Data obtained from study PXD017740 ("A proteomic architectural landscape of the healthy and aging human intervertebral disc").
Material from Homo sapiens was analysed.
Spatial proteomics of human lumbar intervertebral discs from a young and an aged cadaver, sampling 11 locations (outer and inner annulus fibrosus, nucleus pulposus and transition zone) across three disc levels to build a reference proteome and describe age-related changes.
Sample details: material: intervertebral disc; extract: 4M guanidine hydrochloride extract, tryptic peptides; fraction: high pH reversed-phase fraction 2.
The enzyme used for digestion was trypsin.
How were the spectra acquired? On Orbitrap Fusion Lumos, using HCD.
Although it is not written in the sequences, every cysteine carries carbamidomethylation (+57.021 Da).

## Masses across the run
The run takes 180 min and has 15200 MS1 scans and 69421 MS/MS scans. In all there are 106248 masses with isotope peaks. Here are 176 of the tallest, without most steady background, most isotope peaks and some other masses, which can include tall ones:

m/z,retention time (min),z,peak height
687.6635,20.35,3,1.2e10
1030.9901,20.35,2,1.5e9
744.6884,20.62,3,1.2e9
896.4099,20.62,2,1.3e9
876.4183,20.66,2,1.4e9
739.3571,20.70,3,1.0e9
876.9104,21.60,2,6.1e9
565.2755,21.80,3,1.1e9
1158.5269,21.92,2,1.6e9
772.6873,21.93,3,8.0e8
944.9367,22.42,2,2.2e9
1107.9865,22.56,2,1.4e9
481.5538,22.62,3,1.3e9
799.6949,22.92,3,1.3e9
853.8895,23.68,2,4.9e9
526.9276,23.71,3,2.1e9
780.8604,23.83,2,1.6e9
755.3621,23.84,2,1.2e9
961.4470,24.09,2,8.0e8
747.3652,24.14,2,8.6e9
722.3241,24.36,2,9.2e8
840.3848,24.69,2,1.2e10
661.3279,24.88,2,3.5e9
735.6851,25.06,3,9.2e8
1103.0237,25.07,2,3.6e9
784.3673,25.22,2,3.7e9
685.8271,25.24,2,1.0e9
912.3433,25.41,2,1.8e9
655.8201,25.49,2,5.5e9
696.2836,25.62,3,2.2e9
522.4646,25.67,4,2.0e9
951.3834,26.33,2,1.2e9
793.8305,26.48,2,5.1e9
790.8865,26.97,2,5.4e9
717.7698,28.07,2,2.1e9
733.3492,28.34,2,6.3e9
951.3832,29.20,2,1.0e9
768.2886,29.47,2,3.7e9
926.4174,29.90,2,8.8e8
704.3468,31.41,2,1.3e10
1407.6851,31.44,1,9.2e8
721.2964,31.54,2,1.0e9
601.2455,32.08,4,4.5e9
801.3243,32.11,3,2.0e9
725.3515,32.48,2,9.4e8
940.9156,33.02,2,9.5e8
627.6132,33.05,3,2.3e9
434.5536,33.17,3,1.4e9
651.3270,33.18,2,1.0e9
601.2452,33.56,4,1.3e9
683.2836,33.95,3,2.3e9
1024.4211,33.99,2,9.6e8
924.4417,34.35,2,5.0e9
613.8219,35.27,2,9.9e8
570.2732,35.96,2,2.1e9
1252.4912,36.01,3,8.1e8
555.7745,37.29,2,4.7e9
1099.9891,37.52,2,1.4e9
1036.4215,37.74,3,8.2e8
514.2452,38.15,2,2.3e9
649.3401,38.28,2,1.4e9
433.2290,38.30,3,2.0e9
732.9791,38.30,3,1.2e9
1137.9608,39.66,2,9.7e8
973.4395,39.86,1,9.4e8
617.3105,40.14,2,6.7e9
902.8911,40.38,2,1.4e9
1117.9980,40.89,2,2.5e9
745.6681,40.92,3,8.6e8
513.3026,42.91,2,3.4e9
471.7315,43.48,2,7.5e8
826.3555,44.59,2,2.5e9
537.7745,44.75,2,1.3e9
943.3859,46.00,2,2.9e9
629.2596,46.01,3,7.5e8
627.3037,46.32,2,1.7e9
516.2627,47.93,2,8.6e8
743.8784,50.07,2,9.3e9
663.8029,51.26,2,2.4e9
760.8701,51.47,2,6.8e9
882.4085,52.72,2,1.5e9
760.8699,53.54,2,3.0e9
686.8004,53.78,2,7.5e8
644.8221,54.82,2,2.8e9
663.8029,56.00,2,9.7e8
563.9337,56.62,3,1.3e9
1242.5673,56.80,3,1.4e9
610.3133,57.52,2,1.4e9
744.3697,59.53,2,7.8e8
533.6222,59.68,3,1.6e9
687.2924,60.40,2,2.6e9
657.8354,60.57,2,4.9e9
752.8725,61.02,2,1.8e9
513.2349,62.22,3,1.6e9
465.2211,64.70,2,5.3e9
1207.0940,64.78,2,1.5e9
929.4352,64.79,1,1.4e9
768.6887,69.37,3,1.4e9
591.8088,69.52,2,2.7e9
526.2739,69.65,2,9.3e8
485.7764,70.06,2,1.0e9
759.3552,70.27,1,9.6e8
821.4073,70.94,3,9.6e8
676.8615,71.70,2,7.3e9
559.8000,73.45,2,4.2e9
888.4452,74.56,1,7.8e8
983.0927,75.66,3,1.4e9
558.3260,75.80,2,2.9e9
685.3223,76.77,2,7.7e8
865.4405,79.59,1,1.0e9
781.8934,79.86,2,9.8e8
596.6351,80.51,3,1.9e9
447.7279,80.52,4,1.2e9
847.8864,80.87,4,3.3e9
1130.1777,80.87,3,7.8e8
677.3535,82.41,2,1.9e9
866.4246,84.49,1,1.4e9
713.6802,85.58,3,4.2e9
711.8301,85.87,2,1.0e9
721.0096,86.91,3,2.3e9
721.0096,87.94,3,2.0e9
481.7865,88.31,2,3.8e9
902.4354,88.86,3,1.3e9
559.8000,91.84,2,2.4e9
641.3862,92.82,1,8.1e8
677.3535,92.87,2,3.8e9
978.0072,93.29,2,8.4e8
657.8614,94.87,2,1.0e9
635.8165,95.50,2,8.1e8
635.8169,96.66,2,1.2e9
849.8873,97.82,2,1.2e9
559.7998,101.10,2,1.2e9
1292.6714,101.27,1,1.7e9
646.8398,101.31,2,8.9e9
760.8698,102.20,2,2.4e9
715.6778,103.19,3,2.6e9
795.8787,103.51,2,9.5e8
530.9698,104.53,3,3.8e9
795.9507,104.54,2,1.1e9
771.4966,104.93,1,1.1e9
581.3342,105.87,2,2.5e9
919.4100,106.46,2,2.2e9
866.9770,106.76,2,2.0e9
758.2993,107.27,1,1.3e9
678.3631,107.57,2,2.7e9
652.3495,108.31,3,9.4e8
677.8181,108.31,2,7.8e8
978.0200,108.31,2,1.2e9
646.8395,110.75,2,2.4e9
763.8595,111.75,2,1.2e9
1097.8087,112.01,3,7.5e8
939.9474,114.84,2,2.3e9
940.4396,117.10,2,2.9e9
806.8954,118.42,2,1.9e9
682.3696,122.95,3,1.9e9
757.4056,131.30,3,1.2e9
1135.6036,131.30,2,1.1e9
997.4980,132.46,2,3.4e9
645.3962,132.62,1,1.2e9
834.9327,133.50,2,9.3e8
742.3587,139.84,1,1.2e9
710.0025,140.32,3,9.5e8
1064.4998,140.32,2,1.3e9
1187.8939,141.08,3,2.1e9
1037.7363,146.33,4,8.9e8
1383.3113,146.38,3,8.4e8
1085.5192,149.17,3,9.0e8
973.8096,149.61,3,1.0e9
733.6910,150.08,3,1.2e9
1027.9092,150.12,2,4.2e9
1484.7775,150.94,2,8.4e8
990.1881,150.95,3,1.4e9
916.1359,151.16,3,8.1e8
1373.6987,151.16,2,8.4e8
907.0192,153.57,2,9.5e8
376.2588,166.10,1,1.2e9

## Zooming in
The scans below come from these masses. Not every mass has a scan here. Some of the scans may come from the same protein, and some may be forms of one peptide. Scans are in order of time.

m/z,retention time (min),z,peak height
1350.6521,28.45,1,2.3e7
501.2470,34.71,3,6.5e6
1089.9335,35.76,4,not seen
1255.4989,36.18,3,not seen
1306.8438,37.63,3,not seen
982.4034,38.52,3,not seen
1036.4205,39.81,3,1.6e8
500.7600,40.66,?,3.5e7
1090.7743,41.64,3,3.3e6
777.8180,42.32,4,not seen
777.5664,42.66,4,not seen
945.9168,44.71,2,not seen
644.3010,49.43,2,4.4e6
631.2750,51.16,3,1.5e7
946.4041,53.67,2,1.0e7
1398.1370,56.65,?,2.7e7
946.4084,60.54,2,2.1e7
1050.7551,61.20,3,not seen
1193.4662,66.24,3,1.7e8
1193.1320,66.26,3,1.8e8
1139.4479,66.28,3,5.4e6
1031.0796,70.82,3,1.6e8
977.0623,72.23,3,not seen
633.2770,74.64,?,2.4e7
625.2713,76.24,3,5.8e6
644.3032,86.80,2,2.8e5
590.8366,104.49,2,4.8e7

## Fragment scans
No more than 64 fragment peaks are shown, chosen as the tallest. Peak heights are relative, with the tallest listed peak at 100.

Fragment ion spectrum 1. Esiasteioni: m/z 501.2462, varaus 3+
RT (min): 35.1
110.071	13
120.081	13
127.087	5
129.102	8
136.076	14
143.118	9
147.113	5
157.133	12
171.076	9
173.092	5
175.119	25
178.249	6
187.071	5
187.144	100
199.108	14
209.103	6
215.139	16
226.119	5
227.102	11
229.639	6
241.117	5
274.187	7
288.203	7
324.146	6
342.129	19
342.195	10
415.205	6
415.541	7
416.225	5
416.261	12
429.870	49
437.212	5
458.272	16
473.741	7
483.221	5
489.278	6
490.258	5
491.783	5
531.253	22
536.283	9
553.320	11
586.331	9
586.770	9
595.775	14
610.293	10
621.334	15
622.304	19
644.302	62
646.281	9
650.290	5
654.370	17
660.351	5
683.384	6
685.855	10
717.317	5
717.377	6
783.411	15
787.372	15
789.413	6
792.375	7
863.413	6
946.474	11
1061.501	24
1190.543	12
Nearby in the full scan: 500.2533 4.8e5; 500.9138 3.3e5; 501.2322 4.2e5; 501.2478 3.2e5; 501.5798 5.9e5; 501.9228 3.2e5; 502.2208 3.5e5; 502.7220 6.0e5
Plausible peptides:
1. TIPEDYETHQLR, confident, 99%
Source protein: Cartilage oligomeric matrix protein (COMP, P49747)
Ion assignments: a2 187.144, y10++ 644.302, y10+++ 429.870, y1 175.119, y8 1061.501, y8++ 531.253, int. PED 342.129, y5 654.370, b2 215.139, y6 783.411, int. PE-CO 199.108, imm Y 136.076, y9++ 595.775, imm H 110.071, y3 416.261, y9 1190.543, y4 553.320, int. PE 227.102, y7 946.474, y9-H2O++ 586.770, y2 288.203, y7++ 473.741

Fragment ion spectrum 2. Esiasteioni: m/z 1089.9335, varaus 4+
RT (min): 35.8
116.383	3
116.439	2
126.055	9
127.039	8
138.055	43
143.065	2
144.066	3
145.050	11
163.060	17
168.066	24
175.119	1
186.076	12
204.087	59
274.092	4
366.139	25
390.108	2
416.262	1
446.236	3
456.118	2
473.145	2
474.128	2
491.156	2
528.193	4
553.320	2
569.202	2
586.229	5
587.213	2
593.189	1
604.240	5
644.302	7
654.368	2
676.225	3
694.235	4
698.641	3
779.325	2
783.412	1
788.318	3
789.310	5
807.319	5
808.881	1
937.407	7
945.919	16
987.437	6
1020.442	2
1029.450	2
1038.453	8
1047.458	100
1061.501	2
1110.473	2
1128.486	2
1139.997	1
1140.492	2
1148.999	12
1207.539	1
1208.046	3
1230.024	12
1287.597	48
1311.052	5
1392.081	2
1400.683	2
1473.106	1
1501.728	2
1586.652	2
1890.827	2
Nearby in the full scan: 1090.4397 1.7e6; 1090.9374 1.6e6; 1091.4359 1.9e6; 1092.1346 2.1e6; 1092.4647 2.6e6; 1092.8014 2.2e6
Plausible peptides:
1. CNDTIPEDYETHQLR plus an N-glycan near 2466 Da; its composition is open, probable, 90%
Source protein: Cartilage oligomeric matrix protein (COMP, P49747)
Ion assignments: Y1++ 1047.458, HexNAc 204.087, y10 1287.597, HexNAc fragment 138.055, HexHexNAc 366.139, HexNAc-2H2O 168.066, Y0++ 945.919, Y2++ 1148.999, HexNAc-H2O 186.076, Y3++ 1230.024, y10++ 644.302, Y4++ 1311.052, b5-H2O 586.229, b5 604.240, Hex2HexNAc 528.193, NeuAc-H2O 274.092, Y1+++ 698.641, HexNAc fragment 144.066, y5 654.368, y11 1400.683, y12 1501.728, b5-NH3 587.213, y8 1061.501, b4-H2O 473.145, b4 491.156, b3 390.108, y4 553.320, Y5++ 1392.081, Y0 1890.827, b4-NH3 474.128, y3 416.262, y6 783.412, y1 175.119, y13++ 808.881

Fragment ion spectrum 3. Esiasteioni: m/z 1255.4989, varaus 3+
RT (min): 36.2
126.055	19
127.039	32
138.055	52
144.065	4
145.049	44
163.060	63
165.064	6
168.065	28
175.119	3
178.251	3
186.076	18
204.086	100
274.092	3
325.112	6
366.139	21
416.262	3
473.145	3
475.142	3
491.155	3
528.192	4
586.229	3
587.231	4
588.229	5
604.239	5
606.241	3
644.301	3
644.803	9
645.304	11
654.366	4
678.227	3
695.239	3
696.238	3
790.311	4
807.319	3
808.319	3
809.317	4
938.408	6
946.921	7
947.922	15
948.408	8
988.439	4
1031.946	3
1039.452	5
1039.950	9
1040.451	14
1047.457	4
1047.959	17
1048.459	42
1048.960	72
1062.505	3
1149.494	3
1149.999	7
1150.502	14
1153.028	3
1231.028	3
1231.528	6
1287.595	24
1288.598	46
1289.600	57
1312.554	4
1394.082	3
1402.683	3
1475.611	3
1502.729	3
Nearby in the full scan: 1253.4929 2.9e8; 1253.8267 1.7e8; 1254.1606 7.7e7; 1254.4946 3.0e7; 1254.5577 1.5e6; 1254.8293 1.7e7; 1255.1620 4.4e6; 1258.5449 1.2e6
Plausible peptides: not identified

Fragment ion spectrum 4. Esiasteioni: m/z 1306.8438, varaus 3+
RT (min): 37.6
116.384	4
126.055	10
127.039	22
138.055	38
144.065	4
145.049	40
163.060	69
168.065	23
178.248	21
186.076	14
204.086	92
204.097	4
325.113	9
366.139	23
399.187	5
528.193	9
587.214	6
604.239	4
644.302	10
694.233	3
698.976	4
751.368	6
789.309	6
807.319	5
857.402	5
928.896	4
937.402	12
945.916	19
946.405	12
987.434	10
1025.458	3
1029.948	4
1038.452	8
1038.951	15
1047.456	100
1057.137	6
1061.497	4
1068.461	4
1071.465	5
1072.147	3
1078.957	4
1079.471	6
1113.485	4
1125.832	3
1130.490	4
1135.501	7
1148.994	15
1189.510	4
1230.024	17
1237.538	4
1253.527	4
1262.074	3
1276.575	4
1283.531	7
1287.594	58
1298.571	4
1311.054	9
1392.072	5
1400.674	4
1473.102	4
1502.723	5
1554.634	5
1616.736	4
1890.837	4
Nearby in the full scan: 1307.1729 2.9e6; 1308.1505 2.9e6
Plausible peptides:
1. CN(+2026.69)DTIPEDYETHQLR via the M+1 peak, probable, 90%
Source protein: Cartilage oligomeric matrix protein (COMP, P49747)
Ion assignments: Y1++ 1047.456, HexNAc 204.086, y10 1287.594, HexNAc fragment 138.055, HexNAc-2H2O 168.065, HexHexNAc 366.139, Y0++ 945.916, Y3++ 1230.024, Y2++ 1148.994, HexNAc-H2O 186.076, y10++ 644.302, Hex2HexNAc 528.193, Y4++ 1311.054, b5-NH3 587.214, y12++ 751.368, Y5++ 1392.072, y8 1061.497, b5 604.239, y13 1616.736, y11 1400.674, HexNAc fragment 144.065, Y0 1890.837

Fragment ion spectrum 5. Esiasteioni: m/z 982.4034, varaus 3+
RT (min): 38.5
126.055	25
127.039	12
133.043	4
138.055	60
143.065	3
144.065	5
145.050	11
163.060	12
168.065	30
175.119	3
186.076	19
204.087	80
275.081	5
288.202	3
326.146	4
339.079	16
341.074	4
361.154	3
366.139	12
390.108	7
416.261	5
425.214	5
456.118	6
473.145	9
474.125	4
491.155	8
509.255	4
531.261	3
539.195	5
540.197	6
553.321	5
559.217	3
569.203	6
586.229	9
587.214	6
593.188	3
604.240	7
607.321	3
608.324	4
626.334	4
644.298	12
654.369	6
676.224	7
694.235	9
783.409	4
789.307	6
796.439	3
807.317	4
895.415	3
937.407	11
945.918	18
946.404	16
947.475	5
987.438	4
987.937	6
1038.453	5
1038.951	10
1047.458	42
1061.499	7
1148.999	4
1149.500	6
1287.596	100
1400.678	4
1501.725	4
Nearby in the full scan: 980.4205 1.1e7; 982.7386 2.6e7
Plausible peptides:
1. CN(+1054.37)DTIPEDYETHQLR, probable, 90%
Source protein: Cartilage oligomeric matrix protein (COMP, P49747)
Ion assignments: y10 1287.596, HexNAc 204.087, HexNAc fragment 138.055, Y1++ 1047.458, HexNAc-2H2O 168.065, HexNAc-H2O 186.076, Y0++ 945.918, HexHexNAc 366.139, y10++ 644.298, b4-H2O 473.145, b5-H2O 586.229, b4 491.155, b5 604.240, b3 390.108, y8 1061.499, Y2++ isotope 1149.500, y5 654.369, b5-NH3 587.214, HexNAc fragment 144.065, y4 553.321, y3 416.261, b2 275.081, a1 133.043, y11 1400.678, y12 1501.725, b4-NH3 474.125, y6 783.409, Y2++ 1148.999, y1 175.119, y2 288.202

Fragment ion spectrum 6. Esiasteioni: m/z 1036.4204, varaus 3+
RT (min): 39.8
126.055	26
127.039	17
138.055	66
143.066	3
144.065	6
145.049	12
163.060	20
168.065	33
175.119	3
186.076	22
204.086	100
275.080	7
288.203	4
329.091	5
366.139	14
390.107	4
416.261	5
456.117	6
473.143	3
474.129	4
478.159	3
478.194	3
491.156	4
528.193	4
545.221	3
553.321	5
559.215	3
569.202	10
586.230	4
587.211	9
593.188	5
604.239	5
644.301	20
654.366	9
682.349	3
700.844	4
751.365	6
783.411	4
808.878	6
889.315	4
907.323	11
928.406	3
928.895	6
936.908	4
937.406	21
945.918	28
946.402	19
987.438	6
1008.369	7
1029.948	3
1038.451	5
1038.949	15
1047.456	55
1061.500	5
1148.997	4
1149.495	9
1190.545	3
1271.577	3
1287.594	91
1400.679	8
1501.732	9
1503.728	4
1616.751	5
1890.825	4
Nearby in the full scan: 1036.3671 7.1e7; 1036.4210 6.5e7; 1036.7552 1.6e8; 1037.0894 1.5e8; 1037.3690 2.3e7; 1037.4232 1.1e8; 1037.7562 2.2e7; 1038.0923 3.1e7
Plausible peptides:
1. CN(+1216.42)DTIPEDYETHQLR, probable, 90%
Source protein: Cartilage oligomeric matrix protein (COMP, P49747)
Ion assignments: HexNAc 204.086, y10 1287.594, HexNAc fragment 138.055, Y1++ 1047.456, HexNAc-2H2O 168.065, Y0++ 945.918, HexNAc-H2O 186.076, y10++ 644.301, HexHexNAc 366.139, b5-NH3 587.211, Y2++ isotope 1149.495, y12 1501.732, y5 654.366, y11 1400.679, b2 275.080, y12++ 751.365, y13++ 808.878, HexNAc fragment 144.065, y8 1061.500, y3 416.261, b5 604.239, y13 1616.751, y4 553.321, b5-H2O 586.230, b4 491.156, b3 390.107, b4-NH3 474.129, y6 783.411, Hex2HexNAc 528.193, Y0 1890.825, y2 288.203, y11++ 700.844, Y2++ 1148.997, y1 175.119, b4-H2O 473.143, y9 1190.545

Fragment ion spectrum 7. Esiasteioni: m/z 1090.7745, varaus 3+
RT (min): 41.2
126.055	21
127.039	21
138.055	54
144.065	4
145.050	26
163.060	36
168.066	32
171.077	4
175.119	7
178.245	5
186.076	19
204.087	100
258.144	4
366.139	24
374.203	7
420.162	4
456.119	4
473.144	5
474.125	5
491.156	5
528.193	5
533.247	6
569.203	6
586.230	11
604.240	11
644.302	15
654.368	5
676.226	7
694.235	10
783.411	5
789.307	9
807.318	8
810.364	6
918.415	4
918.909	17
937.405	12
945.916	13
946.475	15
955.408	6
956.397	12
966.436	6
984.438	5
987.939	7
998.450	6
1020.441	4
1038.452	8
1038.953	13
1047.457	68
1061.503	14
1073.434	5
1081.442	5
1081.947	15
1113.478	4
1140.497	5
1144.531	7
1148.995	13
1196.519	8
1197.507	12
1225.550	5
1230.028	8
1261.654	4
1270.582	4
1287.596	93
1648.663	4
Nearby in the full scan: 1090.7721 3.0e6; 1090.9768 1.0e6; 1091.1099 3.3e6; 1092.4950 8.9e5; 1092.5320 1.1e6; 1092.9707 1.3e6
Plausible peptides:
1. CN(+1378.48)DTIPEDYETHQLR via the M+1 peak, probable, 90%
Source protein: Cartilage oligomeric matrix protein (COMP, P49747)
Ion assignments: HexNAc 204.087, y10 1287.596, Y1++ 1047.457, HexNAc fragment 138.055, HexNAc-2H2O 168.066, HexHexNAc 366.139, HexNAc-H2O 186.076, y7 946.475, y10++ 644.302, y8 1061.503, Y2++ 1148.995, Y0++ 945.916, b5 604.240, b5-H2O 586.230, Y3++ 1230.028, y1 175.119, b4-H2O 473.144, b4 491.156, b4-NH3 474.125, Hex2HexNAc 528.193, y6 783.411, y5 654.368, HexNAc fragment 144.065

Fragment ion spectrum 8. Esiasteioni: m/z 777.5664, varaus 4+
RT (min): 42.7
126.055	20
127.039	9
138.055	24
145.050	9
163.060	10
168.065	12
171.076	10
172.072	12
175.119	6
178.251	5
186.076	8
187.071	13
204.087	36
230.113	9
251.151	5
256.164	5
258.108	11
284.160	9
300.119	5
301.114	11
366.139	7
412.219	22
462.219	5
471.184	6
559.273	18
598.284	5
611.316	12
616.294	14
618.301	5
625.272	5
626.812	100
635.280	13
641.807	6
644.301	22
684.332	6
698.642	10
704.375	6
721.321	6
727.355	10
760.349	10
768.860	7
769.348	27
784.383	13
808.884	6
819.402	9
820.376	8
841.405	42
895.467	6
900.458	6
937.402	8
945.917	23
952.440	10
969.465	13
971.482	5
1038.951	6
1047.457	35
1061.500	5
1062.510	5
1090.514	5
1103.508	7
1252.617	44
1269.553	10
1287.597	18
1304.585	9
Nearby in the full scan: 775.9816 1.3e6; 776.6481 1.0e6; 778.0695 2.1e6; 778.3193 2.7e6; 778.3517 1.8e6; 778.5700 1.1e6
Plausible peptides:
1. CN(+1216.42)DTIPEDYETHQLR, probable, 90%
Source protein: Cartilage oligomeric matrix protein (COMP, P49747)
Ion assignments: HexNAc 204.087, Y1++ 1047.457, HexNAc fragment 138.055, Y0++ 945.917, y10++ 644.301, y10 1287.597, HexNAc-2H2O 168.065, Y1+++ 698.642, HexNAc-H2O 186.076, HexHexNAc 366.139, y1 175.119, y13++ 808.884, y8 isotope 1062.510, y8 1061.500

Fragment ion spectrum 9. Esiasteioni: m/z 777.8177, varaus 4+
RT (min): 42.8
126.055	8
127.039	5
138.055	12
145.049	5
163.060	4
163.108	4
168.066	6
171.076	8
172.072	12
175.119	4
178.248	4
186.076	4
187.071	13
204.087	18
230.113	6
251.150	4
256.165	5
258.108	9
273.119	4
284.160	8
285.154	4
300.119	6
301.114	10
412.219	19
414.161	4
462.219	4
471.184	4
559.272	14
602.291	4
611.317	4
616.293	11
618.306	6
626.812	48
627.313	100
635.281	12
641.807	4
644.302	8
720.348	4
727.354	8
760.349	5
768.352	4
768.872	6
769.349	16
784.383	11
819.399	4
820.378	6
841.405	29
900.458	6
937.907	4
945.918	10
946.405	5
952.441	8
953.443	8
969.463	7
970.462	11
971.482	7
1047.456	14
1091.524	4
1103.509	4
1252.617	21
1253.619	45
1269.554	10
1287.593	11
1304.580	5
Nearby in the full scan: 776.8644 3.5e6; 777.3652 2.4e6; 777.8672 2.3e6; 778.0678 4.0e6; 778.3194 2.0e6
Plausible peptides: unassigned

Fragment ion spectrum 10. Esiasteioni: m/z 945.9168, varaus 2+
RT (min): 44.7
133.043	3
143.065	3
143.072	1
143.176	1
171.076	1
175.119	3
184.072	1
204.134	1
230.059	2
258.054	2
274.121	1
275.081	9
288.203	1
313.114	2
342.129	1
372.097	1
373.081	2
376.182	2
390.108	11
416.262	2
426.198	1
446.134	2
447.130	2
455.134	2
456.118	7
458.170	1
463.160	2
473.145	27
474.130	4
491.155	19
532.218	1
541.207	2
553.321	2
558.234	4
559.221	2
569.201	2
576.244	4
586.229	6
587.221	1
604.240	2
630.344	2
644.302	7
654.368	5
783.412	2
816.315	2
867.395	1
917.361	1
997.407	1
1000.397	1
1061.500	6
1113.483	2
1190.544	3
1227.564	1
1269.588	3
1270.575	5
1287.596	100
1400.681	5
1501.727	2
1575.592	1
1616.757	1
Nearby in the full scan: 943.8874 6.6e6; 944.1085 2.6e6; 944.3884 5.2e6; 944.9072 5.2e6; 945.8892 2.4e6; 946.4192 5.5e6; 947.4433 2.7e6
Relative to scan 1, this peptide measures about 389.10 Da heavier. Shared peaks include that scan's y2, y3, y4, y5, y6, y8, y9 and y10++. Shifted by that mass: scan 1's b2 to 604.240 (b5 here).
Plausible peptides:
1. CNDTIPEDYETHQLR, confident, 99%
Source protein: Cartilage oligomeric matrix protein (COMP, P49747)
Ion assignments: y10 1287.596, b4-H2O 473.145, b4 491.155, b3 390.108, b2 275.081, y10++ 644.302, b5-H2O 586.229, y8 1061.500, y5 654.368, y10-NH3 1270.575, y11 1400.681, b4-NH3 474.130, a5 576.244, a1 133.043, y9 1190.544, y10-H2O 1269.588, y1 175.119, y4 553.321, b3-NH3 373.081, b2-NH3 258.054, y6 783.412, y3 416.262, b5 604.240, y12 1501.727, a4 463.160, int. PED 342.129, y2 288.203, b3-H2O 372.097, y13 1616.757

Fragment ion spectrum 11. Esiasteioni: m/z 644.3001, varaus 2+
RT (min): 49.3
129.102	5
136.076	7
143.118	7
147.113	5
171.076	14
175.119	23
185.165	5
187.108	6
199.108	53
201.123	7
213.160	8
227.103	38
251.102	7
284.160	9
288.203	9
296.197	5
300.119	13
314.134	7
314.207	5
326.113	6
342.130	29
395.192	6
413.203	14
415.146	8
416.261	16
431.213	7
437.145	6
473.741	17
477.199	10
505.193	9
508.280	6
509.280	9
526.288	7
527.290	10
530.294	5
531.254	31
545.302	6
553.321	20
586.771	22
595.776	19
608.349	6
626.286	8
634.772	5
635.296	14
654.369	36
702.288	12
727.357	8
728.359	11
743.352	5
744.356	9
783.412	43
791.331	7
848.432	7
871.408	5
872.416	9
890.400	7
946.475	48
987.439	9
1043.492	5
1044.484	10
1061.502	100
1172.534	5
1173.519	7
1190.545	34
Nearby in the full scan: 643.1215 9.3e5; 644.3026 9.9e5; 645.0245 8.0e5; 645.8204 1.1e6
Against scan 1, the neutral mass is about 214.13 Da lighter. The peaks in common include scan 1's y5, y6, y7, y7++, y8, y8++, y9 and y9++.
Plausible peptides:
1. PEDYETHQLR, confident, 99%
Source protein: Cartilage oligomeric matrix protein (COMP, P49747)
Ion assignments: y8 1061.502, a2 199.108, y7 946.475, y6 783.412, b2 227.103, y5 654.369, y9 1190.545, y8++ 531.254, b3 342.130, y1 175.119, y9-H2O++ 586.771, y4 553.321, y9++ 595.776, y7++ 473.741, y3 416.261, precursor-H2O++ 635.296, y8-NH3 1044.484, a4 477.199, y2 288.203, b4 505.193, imm Y 136.076, a3 314.134, y9-NH3 1173.519, y8-H2O 1043.492, y9-H2O 1172.534

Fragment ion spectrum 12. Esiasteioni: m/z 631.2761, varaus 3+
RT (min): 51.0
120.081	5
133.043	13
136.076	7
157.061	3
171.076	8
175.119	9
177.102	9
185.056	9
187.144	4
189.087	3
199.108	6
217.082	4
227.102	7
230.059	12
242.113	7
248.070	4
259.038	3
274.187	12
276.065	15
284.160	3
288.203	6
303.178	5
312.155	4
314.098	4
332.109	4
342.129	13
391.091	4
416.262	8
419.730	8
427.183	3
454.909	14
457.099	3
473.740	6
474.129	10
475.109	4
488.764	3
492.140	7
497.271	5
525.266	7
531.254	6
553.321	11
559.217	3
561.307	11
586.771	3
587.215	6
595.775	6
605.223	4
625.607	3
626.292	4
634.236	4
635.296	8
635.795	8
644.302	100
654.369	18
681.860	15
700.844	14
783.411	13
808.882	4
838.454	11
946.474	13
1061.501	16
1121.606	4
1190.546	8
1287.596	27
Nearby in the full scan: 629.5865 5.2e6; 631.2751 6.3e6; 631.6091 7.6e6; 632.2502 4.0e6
Against scan 10, this peptide measures about 0.99 Da heavier. Recurring here: scan 10's y3, y4, y5, y6, y8, y9, y10 and y10++. Shifted by that mass: that scan's b2 to 276.065, b3 to 391.091, b4 to 492.140, b5 to 605.223.
Plausible peptides:
1. CN(+0.98)DTIPEDYETHQLR, confident, 99%
Source protein: Cartilage oligomeric matrix protein (COMP, P49747)
Ion assignments: y10++ 644.302, y10 1287.596, y5 654.369, y8 1061.501, b2 276.065, y11++ 700.844, y7 946.474, y6 783.411, a1 133.043, int. PED 342.129, y4 553.321, b4-H2O 474.129, y1 175.119, y10-H2O++ isotope 635.795, y9 1190.546, y10-H2O++ 635.296, y3 416.262, int. PE 227.102, b4 492.140, imm Y 136.076, y2 288.203, y7++ 473.740, y8++ 531.254, b5-H2O 587.215, y9++ 595.775, int. PE-CO 199.108, int. DT 217.082, int. PEDYE 634.236, int. N(+0.98)DT-H2O 314.098, b4-NH3 475.109, int. N(+0.98)DT 332.109, y13++ 808.882, a2 248.070, b5 605.223, b3 391.091, b2-NH3 259.038, int. DT-CO 189.087, precursor-NH3+++ 625.607, y9-H2O++ 586.771

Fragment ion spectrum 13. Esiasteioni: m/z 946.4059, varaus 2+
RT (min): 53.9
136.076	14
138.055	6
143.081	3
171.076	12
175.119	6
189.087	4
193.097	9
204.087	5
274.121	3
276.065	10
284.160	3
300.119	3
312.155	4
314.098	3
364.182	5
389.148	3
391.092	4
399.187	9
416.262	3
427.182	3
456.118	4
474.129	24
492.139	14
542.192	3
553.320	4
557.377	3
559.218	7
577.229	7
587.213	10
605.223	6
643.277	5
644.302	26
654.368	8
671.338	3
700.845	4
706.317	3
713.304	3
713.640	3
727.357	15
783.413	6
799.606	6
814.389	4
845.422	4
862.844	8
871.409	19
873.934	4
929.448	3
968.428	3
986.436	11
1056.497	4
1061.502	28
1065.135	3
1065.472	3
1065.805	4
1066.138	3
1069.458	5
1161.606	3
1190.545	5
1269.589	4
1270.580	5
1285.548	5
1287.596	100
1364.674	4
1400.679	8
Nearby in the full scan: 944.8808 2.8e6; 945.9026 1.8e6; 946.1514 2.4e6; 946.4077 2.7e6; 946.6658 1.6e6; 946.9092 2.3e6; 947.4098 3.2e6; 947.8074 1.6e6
Same neutral mass as scan 12, at another charge, but 3 min later. Recurring here: that scan's y4, y5, y6, y8, y9, y10, y10++ and y11++.
Plausible peptides:
1. CN(+0.98)DTIPEDYETHQLR, confident, 99%
Source protein: Cartilage oligomeric matrix protein (COMP, P49747)
Ion assignments: y10 1287.596, y8 1061.502, y10++ 644.302, b4-H2O 474.129, imm Y 136.076, b4 492.139, b5-H2O 587.213, b2 276.065, y5 654.368, y11 1400.679, a5 577.229, y1 175.119, y6 783.413, b5 605.223, y9 1190.545, y10-NH3 1270.580, y10-H2O 1269.589, y4 553.320, y11++ 700.845, b3 391.092, y3 416.262, y7-NH3 929.448

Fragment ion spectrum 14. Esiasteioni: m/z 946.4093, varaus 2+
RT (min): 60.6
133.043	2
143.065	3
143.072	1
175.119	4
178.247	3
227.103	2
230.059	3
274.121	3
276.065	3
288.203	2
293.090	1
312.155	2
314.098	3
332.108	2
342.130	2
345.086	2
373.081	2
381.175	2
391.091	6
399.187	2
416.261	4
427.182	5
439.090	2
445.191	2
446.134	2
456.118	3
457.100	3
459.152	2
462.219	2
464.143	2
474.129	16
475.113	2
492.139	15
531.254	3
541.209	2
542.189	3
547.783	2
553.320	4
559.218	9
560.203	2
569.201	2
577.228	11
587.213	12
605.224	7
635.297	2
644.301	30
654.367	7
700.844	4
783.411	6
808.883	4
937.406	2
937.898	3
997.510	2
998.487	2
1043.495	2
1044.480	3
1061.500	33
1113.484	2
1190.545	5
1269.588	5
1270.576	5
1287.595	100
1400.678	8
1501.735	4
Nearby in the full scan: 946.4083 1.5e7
Same neutral mass as scan 12, at another charge, but 10 min later. The peaks in common include that scan's y6, y8, y8++, y9, y10, y10++, y11++ and y13++.
Plausible peptides:
1. CN(+0.98)DTIPEDYETHQLR, confident, 99%
Source protein: Cartilage oligomeric matrix protein (COMP, P49747)
Ion assignments: y10 1287.595, y8 1061.500, y10++ 644.301, b4-H2O 474.129, b4 492.139, b5-H2O 587.213, a5 577.228, y11 1400.678, y5 654.367, b5 605.224, y6 783.411, b3 391.091, y9 1190.545, y10-NH3 1270.576, y10-H2O 1269.588, y1 175.119, y4 553.320, y13++ 808.883, y12 1501.735, y3 416.261, y11++ 700.844, precursor-NH3++ 937.898, int. N(+0.98)DT-H2O 314.098, b2 276.065, y8++ 531.254, y8-NH3 1044.480, int. N(+0.98)DT 332.108, int. N(+0.98)DTI 445.191, b4-NH3 475.113, int. PE 227.103, y2 288.203, int. PED 342.130, b3-H2O 373.081, a1 133.043, a4 464.143, y10-H2O++ 635.297, y8-H2O 1043.495, precursor-H2O++ 937.406

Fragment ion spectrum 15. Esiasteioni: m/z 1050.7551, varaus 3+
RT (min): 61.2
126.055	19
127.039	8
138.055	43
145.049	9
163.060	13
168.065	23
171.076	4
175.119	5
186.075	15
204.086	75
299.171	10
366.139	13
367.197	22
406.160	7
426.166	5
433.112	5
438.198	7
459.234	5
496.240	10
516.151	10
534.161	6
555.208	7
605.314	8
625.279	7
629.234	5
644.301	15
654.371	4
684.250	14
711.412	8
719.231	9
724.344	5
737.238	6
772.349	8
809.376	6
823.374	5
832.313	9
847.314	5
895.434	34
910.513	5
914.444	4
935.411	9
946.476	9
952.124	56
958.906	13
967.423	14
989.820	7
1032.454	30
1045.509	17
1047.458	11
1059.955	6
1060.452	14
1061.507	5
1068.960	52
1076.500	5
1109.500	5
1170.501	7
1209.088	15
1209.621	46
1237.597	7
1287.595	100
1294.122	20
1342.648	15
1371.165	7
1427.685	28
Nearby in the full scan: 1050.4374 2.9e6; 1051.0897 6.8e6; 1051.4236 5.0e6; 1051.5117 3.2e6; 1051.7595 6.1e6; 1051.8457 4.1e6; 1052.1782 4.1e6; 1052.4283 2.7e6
Plausible peptides: no peptide assigned

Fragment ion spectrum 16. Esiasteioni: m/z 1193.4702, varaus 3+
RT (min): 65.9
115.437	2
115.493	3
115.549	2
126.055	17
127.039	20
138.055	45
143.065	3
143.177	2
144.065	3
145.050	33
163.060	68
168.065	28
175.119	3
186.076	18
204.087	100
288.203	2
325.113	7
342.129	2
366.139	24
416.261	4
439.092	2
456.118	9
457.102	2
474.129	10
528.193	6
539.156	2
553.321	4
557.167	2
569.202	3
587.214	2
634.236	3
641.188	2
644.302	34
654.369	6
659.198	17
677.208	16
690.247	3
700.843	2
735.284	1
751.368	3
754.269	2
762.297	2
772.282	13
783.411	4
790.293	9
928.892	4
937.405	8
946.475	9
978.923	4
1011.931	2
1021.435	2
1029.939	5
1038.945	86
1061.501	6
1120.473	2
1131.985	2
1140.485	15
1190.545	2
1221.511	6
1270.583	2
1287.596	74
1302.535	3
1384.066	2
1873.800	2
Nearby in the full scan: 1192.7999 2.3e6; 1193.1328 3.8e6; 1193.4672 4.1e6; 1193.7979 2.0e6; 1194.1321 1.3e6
Plausible peptides: no peptide assigned

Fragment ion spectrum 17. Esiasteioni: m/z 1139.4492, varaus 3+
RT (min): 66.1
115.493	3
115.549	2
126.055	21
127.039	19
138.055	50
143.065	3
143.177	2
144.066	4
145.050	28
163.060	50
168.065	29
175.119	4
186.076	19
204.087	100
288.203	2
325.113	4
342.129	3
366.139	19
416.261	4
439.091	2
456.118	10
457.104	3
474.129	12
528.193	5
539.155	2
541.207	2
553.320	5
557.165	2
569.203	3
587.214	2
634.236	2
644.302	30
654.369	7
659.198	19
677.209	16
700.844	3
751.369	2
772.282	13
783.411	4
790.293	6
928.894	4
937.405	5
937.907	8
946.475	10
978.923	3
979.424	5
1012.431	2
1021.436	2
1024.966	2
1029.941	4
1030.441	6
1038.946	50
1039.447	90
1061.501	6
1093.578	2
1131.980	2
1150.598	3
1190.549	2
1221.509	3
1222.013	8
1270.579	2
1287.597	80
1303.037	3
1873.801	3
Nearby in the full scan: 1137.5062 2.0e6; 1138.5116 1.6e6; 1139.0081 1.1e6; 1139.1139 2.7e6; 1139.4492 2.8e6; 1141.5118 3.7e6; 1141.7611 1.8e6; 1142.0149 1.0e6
Plausible peptides: unknown

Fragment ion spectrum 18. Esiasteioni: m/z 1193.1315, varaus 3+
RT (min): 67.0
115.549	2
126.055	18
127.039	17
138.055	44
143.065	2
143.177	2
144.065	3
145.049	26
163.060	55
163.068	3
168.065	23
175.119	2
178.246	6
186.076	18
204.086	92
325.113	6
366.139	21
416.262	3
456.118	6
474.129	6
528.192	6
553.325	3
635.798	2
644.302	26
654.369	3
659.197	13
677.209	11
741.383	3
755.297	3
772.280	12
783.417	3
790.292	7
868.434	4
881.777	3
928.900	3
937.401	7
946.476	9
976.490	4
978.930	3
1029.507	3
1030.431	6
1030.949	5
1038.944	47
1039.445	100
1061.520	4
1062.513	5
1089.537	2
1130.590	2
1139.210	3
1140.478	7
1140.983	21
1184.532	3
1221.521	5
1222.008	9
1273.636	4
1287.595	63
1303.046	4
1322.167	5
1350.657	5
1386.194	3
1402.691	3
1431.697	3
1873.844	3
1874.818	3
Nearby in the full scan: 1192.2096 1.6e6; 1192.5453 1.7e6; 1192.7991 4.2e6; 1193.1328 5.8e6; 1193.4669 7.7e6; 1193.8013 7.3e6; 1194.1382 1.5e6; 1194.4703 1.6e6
Plausible peptides: no reliable match

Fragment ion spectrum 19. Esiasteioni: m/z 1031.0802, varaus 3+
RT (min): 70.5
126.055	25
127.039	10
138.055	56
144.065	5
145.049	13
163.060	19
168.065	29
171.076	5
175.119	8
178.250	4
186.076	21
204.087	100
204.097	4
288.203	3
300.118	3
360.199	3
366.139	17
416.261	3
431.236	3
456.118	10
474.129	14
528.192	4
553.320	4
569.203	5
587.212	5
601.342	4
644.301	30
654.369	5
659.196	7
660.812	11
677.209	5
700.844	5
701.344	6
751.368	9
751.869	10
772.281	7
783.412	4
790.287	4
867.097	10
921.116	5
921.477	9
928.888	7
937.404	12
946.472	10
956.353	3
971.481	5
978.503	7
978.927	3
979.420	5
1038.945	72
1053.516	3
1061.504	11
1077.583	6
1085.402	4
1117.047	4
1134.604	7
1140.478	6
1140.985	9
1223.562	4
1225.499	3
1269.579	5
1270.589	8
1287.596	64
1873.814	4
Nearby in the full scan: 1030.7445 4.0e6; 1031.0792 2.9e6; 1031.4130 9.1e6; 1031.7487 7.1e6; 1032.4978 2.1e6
Plausible peptides: unknown

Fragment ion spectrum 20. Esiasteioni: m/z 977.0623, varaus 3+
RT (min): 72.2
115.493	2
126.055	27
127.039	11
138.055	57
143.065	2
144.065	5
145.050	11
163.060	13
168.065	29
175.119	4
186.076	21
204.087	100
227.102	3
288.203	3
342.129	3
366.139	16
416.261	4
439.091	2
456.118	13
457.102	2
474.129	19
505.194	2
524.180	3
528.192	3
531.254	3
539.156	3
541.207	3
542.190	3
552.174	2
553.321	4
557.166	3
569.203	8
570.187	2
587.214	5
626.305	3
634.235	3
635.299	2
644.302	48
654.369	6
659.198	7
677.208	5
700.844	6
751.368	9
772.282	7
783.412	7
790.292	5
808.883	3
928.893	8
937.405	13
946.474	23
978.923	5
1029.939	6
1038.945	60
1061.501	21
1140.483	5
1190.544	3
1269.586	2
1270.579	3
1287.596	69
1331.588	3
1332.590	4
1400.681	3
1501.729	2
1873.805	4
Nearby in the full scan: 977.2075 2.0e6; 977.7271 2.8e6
Plausible peptides: unassigned

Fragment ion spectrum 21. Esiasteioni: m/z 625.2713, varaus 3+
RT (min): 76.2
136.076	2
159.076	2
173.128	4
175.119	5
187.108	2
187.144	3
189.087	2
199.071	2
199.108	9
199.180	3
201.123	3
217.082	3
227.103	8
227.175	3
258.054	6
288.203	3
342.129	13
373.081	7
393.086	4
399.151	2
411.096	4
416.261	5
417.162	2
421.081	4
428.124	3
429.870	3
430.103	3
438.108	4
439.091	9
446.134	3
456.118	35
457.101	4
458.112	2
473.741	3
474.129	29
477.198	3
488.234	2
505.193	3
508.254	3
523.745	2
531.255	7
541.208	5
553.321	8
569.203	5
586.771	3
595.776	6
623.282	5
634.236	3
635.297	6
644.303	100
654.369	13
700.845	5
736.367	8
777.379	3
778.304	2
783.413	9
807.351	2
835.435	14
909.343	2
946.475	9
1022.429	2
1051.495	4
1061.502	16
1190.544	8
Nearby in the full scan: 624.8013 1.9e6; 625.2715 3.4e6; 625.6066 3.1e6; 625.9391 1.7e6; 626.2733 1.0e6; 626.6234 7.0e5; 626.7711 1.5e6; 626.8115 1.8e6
Compared with scan 10, this peptide measures about 17.03 Da lighter. Shared peaks include scan 10's y2, y3, y4, y5, y6, y8, y9 and y10++. Moved by the same mass: scan 10's b2 to 258.054, b3 to 373.081, b4 to 474.129.
Plausible peptides:
1. CN(-17.03)DTIPEDYETHQLR, likely, 75%
Source protein: Cartilage oligomeric matrix protein (COMP, P49747), if the peptide is right
Ion assignments: y10++ 644.303, b4-H2O 456.118, b4 474.129, y8 1061.502, y5 654.369, int. PED 342.129, y6 783.413, y7 946.475, int. PE-CO 199.108, int. PE 227.103, y4 553.321, y9 1190.544, b3 373.081, y8++ 531.255, y9++ 595.776, b2 258.054, y10-H2O++ 635.297, y11++ 700.845, y1 175.119, b5-H2O 569.203, y3 416.261, b4-NH3 457.101, y2 288.203, y9-H2O++ 586.771, int. PEDYE 634.236, a4 446.134, y7++ 473.741, int. PEDY 505.193, int. DT 217.082, int. DT-H2O 199.071, imm Y 136.076, int. DT-CO 189.087

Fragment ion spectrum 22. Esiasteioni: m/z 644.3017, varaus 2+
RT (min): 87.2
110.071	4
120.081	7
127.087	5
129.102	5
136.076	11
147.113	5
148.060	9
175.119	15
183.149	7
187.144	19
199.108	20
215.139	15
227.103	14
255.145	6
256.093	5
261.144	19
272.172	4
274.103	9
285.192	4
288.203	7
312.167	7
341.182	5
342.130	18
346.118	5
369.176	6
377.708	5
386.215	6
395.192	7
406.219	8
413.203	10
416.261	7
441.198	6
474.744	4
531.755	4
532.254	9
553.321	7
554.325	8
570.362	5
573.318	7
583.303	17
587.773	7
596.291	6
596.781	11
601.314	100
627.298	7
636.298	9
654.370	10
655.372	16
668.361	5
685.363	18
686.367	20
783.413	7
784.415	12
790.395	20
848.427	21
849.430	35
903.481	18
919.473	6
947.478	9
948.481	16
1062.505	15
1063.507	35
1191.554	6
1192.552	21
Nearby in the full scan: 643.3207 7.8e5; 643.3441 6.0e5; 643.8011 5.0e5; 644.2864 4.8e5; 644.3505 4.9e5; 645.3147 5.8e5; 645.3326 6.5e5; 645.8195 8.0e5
The same precursor as scan 11, but 38 min later. Recurring here: that scan's b2, b3, y1, y2, y3, y4, y5 and y6.
Plausible peptides:
1. PEDYETHQLR, confident, 98%
Source protein: Cartilage oligomeric matrix protein (COMP, P49747)
Ion assignments: a2 199.108, b3 342.130, y1 175.119, b2 227.103, imm Y 136.076, y5 654.370, y2 288.203, y4 553.321, y3 416.261, y6 783.413, imm H 110.071

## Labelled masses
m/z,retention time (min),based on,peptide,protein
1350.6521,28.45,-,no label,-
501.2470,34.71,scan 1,TIPEDYETHQLR,COMP
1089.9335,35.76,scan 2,"CNDTIPEDYETHQLR, glycosylated (about 2466 Da of glycan, composition uncertain)",COMP
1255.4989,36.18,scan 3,no label,-
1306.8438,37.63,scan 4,CN(+2026.69)DTIPEDYETHQLR via the M+1 peak,COMP
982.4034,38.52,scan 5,CN(+1054.37)DTIPEDYETHQLR,COMP
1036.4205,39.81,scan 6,CN(+1216.42)DTIPEDYETHQLR,COMP
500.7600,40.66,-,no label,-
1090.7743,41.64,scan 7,CN(+1378.48)DTIPEDYETHQLR via the M+1 peak,COMP
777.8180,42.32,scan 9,no label,-
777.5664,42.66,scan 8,CN(+1216.42)DTIPEDYETHQLR,COMP
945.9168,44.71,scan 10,CNDTIPEDYETHQLR,COMP
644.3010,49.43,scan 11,PEDYETHQLR,COMP
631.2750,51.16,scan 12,CN(+0.98)DTIPEDYETHQLR,COMP
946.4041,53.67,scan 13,CN(+0.98)DTIPEDYETHQLR,COMP
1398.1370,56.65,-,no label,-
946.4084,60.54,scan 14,CN(+0.98)DTIPEDYETHQLR,COMP
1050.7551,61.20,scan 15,no label,-
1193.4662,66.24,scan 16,no label,-
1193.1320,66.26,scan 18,no label,-
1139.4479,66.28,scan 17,no label,-
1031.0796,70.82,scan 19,no label,-
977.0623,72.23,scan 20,no label,-
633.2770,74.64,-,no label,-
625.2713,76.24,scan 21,CN(-17.03)DTIPEDYETHQLR (uncertain),"COMP, if the peptide is right"
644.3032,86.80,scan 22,PEDYETHQLR,COMP
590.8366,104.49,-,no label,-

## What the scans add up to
- Scans 1, 2, 4, 5, 6, 7, 8, 10, 11, 12, 13, 14 and 22: 3 peptides of Cartilage oligomeric matrix protein (COMP, P49747). These scans cover residues 741-755 of its 757 residues. Scan 21 may belong here too.